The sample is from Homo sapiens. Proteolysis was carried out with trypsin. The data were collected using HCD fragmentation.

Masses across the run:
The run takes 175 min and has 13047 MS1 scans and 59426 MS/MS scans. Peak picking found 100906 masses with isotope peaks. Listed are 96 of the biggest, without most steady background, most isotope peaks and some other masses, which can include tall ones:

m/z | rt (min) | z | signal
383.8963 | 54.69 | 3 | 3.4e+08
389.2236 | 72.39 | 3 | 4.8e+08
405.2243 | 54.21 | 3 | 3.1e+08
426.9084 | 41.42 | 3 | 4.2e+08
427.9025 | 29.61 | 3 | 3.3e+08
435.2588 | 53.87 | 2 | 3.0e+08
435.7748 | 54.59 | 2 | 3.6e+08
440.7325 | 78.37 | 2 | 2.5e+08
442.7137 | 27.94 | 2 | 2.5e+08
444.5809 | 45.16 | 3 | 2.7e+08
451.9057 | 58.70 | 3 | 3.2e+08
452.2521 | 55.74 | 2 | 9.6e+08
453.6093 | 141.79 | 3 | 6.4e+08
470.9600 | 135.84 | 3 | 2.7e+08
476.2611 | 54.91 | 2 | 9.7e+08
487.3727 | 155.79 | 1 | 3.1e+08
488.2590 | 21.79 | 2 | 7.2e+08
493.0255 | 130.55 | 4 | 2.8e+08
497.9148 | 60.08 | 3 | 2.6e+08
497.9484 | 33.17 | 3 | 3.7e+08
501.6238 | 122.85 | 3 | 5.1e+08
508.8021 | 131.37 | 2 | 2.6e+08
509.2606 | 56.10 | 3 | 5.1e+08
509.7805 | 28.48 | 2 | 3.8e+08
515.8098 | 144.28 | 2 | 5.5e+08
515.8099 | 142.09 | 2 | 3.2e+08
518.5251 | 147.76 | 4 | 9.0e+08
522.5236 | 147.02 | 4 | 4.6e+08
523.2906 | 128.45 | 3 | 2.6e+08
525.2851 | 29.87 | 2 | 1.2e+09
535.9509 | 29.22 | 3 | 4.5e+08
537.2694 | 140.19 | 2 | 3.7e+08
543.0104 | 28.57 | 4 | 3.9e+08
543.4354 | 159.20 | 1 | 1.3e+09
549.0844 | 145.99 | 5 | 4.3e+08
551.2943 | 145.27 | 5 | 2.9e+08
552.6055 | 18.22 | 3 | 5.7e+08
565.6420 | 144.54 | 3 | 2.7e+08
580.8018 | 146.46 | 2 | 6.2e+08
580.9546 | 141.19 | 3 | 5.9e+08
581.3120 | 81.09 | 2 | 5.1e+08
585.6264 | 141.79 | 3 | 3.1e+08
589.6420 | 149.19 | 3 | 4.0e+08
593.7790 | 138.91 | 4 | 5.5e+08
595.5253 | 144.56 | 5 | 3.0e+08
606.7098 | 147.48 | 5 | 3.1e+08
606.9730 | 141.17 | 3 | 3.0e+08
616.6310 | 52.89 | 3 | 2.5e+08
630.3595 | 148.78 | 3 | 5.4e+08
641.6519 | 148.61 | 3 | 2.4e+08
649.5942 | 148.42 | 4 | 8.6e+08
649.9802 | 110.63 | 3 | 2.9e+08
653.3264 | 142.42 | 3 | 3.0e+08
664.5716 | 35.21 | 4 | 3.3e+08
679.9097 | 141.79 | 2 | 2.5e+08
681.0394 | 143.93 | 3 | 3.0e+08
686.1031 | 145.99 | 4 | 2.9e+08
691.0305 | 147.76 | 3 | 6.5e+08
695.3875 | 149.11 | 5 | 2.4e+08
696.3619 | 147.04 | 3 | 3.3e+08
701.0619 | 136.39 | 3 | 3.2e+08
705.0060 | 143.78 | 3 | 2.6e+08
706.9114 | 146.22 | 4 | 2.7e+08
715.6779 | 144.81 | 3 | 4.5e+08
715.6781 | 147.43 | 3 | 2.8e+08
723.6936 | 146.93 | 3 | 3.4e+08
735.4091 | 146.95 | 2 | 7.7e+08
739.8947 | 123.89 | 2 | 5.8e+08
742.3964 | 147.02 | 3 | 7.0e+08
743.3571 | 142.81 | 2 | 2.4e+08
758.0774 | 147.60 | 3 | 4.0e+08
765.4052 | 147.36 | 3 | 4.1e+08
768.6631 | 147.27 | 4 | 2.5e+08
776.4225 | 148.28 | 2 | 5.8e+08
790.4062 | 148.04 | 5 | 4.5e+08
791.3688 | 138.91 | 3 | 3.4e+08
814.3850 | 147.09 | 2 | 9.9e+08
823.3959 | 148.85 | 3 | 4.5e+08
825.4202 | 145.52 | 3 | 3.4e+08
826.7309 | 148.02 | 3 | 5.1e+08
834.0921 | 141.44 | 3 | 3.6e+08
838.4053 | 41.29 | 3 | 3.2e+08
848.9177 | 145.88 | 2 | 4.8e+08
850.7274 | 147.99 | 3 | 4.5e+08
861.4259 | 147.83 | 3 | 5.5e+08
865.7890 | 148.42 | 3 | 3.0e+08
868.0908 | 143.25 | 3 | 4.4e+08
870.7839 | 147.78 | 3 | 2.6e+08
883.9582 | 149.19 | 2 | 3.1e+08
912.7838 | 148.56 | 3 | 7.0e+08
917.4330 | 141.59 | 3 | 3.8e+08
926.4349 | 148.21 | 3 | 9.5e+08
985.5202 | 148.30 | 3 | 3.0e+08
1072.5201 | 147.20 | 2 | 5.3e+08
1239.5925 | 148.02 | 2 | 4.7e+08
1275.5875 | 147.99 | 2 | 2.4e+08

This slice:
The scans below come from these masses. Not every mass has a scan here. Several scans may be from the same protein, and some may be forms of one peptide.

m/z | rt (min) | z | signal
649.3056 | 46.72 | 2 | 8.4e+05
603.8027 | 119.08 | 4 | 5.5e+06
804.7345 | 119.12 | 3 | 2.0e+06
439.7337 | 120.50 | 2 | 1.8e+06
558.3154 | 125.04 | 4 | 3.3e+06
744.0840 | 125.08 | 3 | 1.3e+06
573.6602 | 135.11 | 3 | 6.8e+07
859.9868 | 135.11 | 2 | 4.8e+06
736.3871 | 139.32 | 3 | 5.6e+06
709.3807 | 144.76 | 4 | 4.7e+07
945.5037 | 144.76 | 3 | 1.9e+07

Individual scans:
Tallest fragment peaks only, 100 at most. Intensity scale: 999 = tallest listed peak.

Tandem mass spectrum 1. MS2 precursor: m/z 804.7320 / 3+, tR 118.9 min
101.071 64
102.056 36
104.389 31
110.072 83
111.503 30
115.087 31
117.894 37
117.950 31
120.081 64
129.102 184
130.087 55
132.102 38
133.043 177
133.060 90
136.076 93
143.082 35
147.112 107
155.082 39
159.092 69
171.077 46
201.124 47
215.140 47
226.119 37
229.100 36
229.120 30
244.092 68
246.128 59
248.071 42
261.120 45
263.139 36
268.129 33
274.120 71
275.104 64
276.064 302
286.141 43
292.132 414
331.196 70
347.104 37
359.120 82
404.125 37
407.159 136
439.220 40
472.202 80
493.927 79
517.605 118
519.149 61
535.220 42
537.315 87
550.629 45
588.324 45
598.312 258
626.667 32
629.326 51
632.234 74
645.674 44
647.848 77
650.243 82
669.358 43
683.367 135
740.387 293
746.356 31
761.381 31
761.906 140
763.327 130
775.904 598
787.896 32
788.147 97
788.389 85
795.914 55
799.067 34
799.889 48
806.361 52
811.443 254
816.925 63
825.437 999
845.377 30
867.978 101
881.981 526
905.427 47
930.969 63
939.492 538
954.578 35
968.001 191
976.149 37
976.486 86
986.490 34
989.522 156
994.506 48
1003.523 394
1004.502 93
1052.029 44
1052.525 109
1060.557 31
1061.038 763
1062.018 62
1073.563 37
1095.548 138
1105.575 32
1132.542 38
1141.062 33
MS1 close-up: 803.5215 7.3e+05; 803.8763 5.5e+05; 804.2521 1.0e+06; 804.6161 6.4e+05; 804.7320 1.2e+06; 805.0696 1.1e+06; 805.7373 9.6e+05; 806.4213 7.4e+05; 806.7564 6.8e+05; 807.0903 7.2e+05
Proposed peptides:
1. KPRPTRAEGSDVANAVLDGADC(cam)I	99%
From: Pyruvate kinase PKM (PKM, P14618)
Marked peaks: y1 at 132.102, y2 at 292.132, y3 at 407.159, y5 at 535.220, y6 at 650.243, y7 at 763.327, b11++ at 598.312, b12++ at 647.848, b13++ at 683.367, b14++ at 740.387, b15++ at 775.904, b16++ at 825.437, b17++ at 881.981, b18++ at 939.492, b19++ at 968.001, b20++ at 1003.523, b21++ at 1061.038, b22++ at 1141.062, y2-H2O at 274.120, y6-H2O at 632.234, b16-NH3++ at 816.925, b21-H2O++ at 1052.029, b21-NH3++ at 1052.525, b22-NH3++ at 1132.542, p-NH3+++ at 799.067, internal LD-CO at 201.124, internal LD at 229.120, internal DGA at 244.092, internal DC(cam)-CO at 248.071, internal DC(cam) at 276.064, internal DVA at 286.141, internal ADC(cam) at 347.104, internal DGAD at 359.120, internal GADC(cam) at 404.125, immonium E at 102.056, immonium C(cam) at 133.043

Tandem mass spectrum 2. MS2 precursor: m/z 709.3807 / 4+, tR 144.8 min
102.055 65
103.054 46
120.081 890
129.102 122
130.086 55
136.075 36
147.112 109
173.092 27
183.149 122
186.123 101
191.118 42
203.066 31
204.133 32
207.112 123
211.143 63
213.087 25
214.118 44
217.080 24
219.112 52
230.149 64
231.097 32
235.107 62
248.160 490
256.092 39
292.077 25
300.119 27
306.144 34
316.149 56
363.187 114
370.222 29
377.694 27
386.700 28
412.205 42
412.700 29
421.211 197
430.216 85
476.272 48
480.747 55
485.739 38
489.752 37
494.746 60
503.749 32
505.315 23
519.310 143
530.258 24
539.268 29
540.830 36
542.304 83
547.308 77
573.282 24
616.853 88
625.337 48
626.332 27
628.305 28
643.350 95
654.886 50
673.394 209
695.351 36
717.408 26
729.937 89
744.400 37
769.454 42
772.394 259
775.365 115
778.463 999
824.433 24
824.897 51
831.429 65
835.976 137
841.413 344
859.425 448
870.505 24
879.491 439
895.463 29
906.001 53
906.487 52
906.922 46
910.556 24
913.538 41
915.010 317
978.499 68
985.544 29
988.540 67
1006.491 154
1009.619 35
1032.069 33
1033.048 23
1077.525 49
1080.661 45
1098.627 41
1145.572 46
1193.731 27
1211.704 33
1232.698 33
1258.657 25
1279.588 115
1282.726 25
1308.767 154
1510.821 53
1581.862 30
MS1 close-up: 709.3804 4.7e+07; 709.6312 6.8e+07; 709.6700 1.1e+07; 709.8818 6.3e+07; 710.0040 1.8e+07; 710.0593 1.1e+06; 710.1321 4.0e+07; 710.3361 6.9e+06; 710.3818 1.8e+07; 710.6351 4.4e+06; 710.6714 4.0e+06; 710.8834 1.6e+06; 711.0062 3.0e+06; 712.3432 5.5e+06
Proposed peptides:
1. NVRTATESFASDPILYRPVAVALDTK	99%
From: Pyruvate kinase PKM (PKM, P14618)
Marked peaks: y1 at 147.112, y2 at 248.160, y3 at 363.187, y4 at 476.272, y5 at 547.308, y7 at 717.408, y9 at 913.538, y11 at 1232.698, y11++ at 616.853, y12++ at 673.394, y13++ at 729.937, y14++ at 778.463, y14+++ at 519.310, y15++ at 835.976, y16++ at 879.491, y17++ at 915.010, y18++ at 988.540, y19++ at 1032.069, b2 at 214.118, b3 at 370.222, b5 at 542.304, b6 at 643.350, b7 at 772.394, b7++ at 386.700, b8 at 859.425, b8++ at 430.216, b9 at 1006.491, b9++ at 503.749, b10 at 1077.525, b10++ at 539.268, b12 at 1279.588, y1-H2O at 129.102, y1-NH3 at 130.086, y2-H2O at 230.149, y3-H2O++ at 173.092, y14-H2O++ at 769.454, y17-H2O++ at 906.001, b6-H2O at 625.337, b7-H2O++ at 377.694, b8-H2O at 841.413, b8-H2O++ at 421.211, b9-H2O++ at 494.746, b10-H2O++ at 530.258, a2 at 186.123, a7 at 744.400, a8 at 831.429, a9 at 978.499, internal PI-CO at 183.149, internal FA-CO at 191.118, internal SF-CO at 207.112, internal PI at 211.143, internal DP at 213.087, internal ES at 217.080, internal FA at 219.112, internal TE at 231.097, internal SF at 235.107, internal SDP at 300.119, internal SFA at 306.144, immonium E at 102.055, immonium F at 120.081, immonium Y at 136.075
Likely co-fragmented peptide: SDIYVC(cam)MISYAHNVAAQGK, 3+, precursor 709.67. Ions: b2 at 203.066, y2 at 204.133, b3 at 316.149, y8 at 824.433, y11 at 1145.572, y12 at 1258.657

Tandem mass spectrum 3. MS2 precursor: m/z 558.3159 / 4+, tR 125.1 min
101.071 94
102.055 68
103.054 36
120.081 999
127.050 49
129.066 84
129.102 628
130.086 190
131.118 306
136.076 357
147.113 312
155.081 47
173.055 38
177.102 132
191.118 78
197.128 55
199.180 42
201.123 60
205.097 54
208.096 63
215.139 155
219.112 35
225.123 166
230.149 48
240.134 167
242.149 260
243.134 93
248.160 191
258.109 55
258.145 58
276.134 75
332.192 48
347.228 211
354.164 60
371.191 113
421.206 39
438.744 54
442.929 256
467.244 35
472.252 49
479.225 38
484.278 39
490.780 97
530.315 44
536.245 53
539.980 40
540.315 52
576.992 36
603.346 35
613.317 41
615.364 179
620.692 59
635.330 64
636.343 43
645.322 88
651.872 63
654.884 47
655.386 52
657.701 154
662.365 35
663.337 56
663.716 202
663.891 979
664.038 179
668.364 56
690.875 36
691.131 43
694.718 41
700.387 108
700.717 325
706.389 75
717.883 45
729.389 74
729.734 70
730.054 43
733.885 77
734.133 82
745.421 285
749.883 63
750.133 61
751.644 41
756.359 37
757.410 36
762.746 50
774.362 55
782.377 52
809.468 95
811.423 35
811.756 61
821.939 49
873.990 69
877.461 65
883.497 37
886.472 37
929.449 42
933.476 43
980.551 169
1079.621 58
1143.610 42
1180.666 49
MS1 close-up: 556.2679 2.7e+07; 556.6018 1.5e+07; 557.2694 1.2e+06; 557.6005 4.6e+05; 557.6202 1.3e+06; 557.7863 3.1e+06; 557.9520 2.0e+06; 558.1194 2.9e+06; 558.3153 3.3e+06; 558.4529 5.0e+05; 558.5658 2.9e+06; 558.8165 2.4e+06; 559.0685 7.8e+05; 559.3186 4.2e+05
Proposed peptides:
1. LQELEKYPGIQTRVLDVTK	99%
From: Dehydrogenase/reductase SDR family member 6 (BDH2, Q9BUT1)
Marked peaks: y1 at 147.113, y2 at 248.160, y3 at 347.228, y9++ at 530.315, y11++ at 615.364, y12++ at 663.891, y12+++ at 442.929, y13++ at 745.421, y14++ at 809.468, y14+++ at 539.980, y15++ at 873.990, y16+++ at 620.692, y18+++ at 706.389, b2 at 242.149, b3 at 371.191, b4 at 484.278, b5 at 613.317, y1-H2O at 129.102, y1-NH3 at 130.086, y2-H2O at 230.149, y12-H2O++ at 654.884, b2-NH3 at 225.123, b3-NH3 at 354.164, b4-NH3 at 467.244, b7-H2O at 886.472, internal EKY at 421.206, immonium Q at 101.071, immonium E at 102.055, immonium Y at 136.076, y14+++ isotope at 540.315, y12-H2O++ isotope at 655.386

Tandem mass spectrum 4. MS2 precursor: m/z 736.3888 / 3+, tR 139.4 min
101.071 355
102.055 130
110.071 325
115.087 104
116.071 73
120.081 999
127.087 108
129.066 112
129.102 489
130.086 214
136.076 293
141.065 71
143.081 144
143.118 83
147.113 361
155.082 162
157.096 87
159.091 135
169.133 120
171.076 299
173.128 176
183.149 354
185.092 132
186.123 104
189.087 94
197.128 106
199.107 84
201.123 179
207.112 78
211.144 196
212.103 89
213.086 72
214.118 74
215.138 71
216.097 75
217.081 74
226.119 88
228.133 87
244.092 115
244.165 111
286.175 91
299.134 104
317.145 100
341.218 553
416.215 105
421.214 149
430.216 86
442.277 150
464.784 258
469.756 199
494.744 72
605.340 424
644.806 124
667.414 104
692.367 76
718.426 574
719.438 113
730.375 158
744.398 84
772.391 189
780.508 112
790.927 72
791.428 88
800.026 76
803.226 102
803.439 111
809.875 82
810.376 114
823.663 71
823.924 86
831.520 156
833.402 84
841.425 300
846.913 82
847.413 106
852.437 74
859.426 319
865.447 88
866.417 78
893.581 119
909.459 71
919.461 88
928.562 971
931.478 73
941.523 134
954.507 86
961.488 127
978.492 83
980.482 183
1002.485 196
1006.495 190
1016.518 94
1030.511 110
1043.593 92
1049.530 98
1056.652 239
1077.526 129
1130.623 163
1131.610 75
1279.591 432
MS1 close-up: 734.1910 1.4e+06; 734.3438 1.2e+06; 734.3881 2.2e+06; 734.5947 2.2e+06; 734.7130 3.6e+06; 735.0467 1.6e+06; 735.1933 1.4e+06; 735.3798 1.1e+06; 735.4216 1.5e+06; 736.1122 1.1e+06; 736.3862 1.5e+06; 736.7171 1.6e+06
Against scan 2, this peptide measures about 627.35 Da lighter. The peaks in common include scan 2's b2, b7, b8, b8++, b9, b10 and b12. Shifted by that mass, divided by the ion's charge: scan 2's y11 to 605.340 (y5 here), y14++ to 464.784 (y8++ here).
Proposed peptides:
1. NVRTATESFASDPILYRPVA	99%
From: Pyruvate kinase PKM (PKM, P14618)
Marked peaks: y3 at 286.175, y4 at 442.277, y5 at 605.340, y6 at 718.426, y8 at 928.562, y8++ at 464.784, y9 at 1043.593, y10 at 1130.623, y17++ at 919.461, b2 at 214.118, b7 at 772.391, b8 at 859.426, b8++ at 430.216, b9 at 1006.495, b10 at 1077.526, b12 at 1279.591, b17++ at 961.488, b8-H2O at 841.425, b8-H2O++ at 421.214, b9-H2O++ at 494.744, a2 at 186.123, a7 at 744.398, a10 at 1049.530, p-H2O+++ at 730.375, immonium E at 102.055, immonium F at 120.081, immonium Y at 136.076

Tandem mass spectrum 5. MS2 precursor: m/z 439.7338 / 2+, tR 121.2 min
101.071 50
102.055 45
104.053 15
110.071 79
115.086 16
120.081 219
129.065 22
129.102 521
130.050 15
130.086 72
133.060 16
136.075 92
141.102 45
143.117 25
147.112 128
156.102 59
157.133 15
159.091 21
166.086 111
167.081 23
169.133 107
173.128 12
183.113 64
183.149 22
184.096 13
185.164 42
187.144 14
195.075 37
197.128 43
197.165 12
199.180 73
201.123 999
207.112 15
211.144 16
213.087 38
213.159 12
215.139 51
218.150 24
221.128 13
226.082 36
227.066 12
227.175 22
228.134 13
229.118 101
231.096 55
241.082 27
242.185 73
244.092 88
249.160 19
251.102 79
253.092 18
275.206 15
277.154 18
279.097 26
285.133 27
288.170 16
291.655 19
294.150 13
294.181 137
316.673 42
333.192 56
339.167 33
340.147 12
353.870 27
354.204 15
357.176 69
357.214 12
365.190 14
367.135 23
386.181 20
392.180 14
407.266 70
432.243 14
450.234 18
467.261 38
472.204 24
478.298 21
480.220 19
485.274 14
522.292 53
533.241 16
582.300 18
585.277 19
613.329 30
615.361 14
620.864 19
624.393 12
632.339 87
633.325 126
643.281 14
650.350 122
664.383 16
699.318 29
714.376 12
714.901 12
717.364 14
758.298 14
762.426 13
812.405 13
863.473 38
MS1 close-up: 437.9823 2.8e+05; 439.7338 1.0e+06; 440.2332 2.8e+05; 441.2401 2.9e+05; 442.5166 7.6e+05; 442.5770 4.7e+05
Proposed peptides:
1. DIQDLKF	95%
From: Pyruvate kinase PKM (PKM, P14618)
Marked peaks: y1 at 166.086, y2 at 294.181, y3 at 407.266, y4 at 522.292, y5 at 650.350, b2 at 229.118, b3 at 357.176, b4 at 472.204, y2-NH3 at 277.154, y5-H2O at 632.339, y5-NH3 at 633.325, y5-H2O++ at 316.673, b3-H2O at 339.167, b3-NH3 at 340.147, a2 at 201.123, internal LK at 242.185, internal QD at 244.092, internal DLK at 357.214, internal QDLK at 485.274, immonium Q at 101.071, immonium F at 120.081

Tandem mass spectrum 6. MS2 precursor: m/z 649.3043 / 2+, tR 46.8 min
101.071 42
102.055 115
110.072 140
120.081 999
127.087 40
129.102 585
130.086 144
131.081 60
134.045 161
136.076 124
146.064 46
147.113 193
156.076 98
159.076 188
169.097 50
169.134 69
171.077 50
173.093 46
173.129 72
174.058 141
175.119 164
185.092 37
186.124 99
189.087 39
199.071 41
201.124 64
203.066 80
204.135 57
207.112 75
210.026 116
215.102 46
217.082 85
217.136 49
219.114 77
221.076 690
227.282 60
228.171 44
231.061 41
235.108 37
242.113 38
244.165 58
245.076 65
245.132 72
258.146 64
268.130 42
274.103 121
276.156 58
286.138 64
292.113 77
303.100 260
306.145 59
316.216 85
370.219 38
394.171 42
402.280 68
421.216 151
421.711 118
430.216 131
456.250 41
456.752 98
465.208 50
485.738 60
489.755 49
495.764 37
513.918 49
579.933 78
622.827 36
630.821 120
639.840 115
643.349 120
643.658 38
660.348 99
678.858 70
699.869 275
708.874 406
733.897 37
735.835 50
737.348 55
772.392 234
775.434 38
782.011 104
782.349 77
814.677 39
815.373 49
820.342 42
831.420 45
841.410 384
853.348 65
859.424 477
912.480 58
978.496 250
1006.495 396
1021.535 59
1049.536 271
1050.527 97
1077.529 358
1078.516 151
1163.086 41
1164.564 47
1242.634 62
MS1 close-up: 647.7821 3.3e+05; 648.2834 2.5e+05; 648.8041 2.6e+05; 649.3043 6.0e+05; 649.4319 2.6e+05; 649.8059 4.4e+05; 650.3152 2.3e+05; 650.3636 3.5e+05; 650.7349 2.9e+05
Compared with scan 4, the neutral mass is about 909.55 Da lighter. The peaks in common include that scan's b7, b8, b8++, b9 and b10. Shifted by that mass: scan 4's y9 to 134.045 (y1 here), y10 to 221.076 (y2 here).
Proposed peptides:
1. NVRTATESFASD	99%
From: Pyruvate kinase PKM (PKM, P14618)
Marked peaks: y1 at 134.045, y2 at 221.076, y3 at 292.113, b3 at 370.219, b6 at 643.349, b7 at 772.392, b8 at 859.424, b8++ at 430.216, b9 at 1006.495, b10 at 1077.529, b11 at 1164.564, y2-H2O at 203.066, y3-H2O at 274.103, b8-H2O at 841.410, a2 at 186.124, a9 at 978.496, a10 at 1049.536, internal SFA at 306.145, immonium E at 102.055, immonium F at 120.081

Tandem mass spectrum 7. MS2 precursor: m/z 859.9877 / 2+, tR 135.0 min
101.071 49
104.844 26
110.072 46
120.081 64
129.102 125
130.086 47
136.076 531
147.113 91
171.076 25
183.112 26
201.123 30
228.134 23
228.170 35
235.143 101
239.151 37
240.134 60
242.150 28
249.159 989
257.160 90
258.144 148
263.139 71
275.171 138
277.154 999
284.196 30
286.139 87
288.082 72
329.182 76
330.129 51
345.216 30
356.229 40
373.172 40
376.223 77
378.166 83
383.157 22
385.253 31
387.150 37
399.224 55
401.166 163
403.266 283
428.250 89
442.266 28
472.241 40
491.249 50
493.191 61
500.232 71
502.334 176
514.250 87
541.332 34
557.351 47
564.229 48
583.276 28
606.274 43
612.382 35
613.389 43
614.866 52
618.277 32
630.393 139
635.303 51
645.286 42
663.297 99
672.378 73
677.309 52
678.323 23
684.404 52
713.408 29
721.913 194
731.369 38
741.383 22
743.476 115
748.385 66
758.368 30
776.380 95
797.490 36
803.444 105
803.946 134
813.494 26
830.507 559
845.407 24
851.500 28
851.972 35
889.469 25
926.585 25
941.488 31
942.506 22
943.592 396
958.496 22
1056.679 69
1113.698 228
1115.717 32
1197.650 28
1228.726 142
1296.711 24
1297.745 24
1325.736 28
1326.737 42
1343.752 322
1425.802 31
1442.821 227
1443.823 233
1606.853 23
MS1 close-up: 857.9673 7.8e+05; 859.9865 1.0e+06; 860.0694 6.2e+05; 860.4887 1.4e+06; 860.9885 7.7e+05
Proposed peptides:
1. IYVDDGLISLQVKQK	99%
From: Pyruvate kinase PKM (PKM, P14618)
Marked peaks: y1 at 147.113, y2 at 275.171, y3 at 403.266, y4 at 502.334, y5 at 630.393, y6 at 743.476, y7 at 830.507, y8 at 943.592, y9 at 1056.679, y10 at 1113.698, y10++ at 557.351, y11 at 1228.726, y11++ at 614.866, y12 at 1343.752, y12++ at 672.378, y13 at 1442.821, y13++ at 721.913, y14++ at 803.444, b2 at 277.154, b3 at 376.223, b4 at 491.249, b5 at 606.274, b6 at 663.297, b7 at 776.380, b8 at 889.469, y1-H2O at 129.102, y1-NH3 at 130.086, y2-H2O at 257.160, y2-NH3 at 258.144, y3-H2O at 385.253, y12-H2O at 1325.736, y13-NH3 at 1425.802, b6-H2O at 645.286, b7-H2O at 758.368, a2 at 249.159, a6 at 635.303, a7 at 748.385, internal IS-H2O at 183.112, internal IS at 201.123, internal QV at 228.134, internal VK at 228.170, internal YV-CO at 235.143, internal LQ at 242.150, internal YV at 263.139, internal GLI at 284.196, internal DGL at 286.139, internal DDG at 288.082, internal SLQ at 329.182, internal VDD at 330.129, internal QVK at 356.229, internal YVD at 378.166, internal VDDG at 387.150, internal DGLI at 399.224, internal DDGL at 401.166, internal SLQV at 428.250, internal ISLQ at 442.266, internal YVDD at 493.191, immonium Q at 101.071, immonium Y at 136.076, y14++ isotope at 803.946, y12-H2O isotope at 1326.737, y13 isotope at 1443.823

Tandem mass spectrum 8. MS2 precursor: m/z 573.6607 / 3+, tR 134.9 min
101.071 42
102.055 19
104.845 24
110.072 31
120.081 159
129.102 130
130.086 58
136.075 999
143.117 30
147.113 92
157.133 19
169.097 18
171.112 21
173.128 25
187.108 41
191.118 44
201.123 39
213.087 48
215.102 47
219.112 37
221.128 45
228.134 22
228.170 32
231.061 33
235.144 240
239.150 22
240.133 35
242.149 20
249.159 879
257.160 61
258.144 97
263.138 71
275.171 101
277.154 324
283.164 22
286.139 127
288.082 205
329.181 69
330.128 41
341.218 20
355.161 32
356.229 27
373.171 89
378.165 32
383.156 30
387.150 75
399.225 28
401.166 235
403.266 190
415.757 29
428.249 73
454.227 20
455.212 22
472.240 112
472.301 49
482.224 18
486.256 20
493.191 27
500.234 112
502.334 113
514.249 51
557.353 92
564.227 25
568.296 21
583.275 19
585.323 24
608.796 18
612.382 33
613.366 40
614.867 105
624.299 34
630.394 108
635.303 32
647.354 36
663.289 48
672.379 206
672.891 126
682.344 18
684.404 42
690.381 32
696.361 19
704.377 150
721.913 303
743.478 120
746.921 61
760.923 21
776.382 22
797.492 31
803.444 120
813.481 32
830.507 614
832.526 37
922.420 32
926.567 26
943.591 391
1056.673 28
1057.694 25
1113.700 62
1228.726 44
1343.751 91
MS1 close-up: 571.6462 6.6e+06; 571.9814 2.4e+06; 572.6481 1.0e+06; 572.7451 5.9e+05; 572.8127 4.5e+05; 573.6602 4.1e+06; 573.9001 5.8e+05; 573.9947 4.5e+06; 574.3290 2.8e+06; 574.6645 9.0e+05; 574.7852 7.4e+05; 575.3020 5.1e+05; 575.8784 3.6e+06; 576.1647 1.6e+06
Same neutral mass as scan 7, in a different charge state and at about the same time. Recurring here: scan 7's y10, y10++, y11, y11++, y12, y12++, y13++ and y14++.
Proposed peptides:
1. IYVDDGLISLQVKQK	99%
From: Pyruvate kinase PKM (PKM, P14618)
Marked peaks: y1 at 147.113, y2 at 275.171, y3 at 403.266, y4 at 502.334, y5 at 630.394, y6 at 743.478, y7 at 830.507, y7++ at 415.757, y8 at 943.591, y8++ at 472.301, y9 at 1056.673, y10 at 1113.700, y10++ at 557.353, y11 at 1228.726, y11++ at 614.867, y12 at 1343.751, y12++ at 672.379, y13++ at 721.913, y14++ at 803.444, b2 at 277.154, b7 at 776.382, y1-H2O at 129.102, y1-NH3 at 130.086, y2-H2O at 257.160, y2-NH3 at 258.144, y5-NH3 at 613.366, y7-NH3 at 813.481, y8-NH3 at 926.567, a2 at 249.159, internal GL-CO at 143.117, internal GL at 171.112, internal IS-CO at 173.128, internal VD-CO at 187.108, internal IS at 201.123, internal VD at 215.102, internal QV at 228.134, internal VK at 228.170, internal DD at 231.061, internal YV-CO at 235.144, internal LQ at 242.149, internal YV at 263.138, internal DGL at 286.139, internal DDG at 288.082, internal SLQ at 329.181, internal VDD at 330.128, internal LQV at 341.218, internal QVK at 356.229, internal YVD at 378.165, internal VDDG at 387.150, internal DGLI at 399.225, internal DDGL at 401.166, internal SLQV at 428.249, internal YVDD at 493.191, immonium Q at 101.071, immonium Y at 136.075

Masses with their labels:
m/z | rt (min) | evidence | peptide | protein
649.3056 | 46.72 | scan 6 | NVRTATESFASD | PKM
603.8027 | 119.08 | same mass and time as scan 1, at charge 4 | KPRPTRAEGSDVANAVLDGADC(cam)I | PKM
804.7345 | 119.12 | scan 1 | KPRPTRAEGSDVANAVLDGADC(cam)I | PKM
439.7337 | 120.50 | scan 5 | DIQDLKF | PKM
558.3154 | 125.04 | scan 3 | LQELEKYPGIQTRVLDVTK | BDH2
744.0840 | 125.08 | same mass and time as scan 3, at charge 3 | LQELEKYPGIQTRVLDVTK | BDH2
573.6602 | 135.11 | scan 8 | IYVDDGLISLQVKQK | PKM
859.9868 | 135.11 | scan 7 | IYVDDGLISLQVKQK | PKM
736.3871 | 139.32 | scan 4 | NVRTATESFASDPILYRPVA | PKM
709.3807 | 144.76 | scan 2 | NVRTATESFASDPILYRPVAVALDTK | PKM
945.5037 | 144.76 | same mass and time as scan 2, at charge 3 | NVRTATESFASDPILYRPVAVALDTK | PKM

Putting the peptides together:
- Scans 1, 2, 4, 5, 6, 7 and 8: 6 peptides of Pyruvate kinase PKM (PKM, P14618). These scans cover residues 90-115, 174-188, 225-231 and 337-359 of its 531 residues.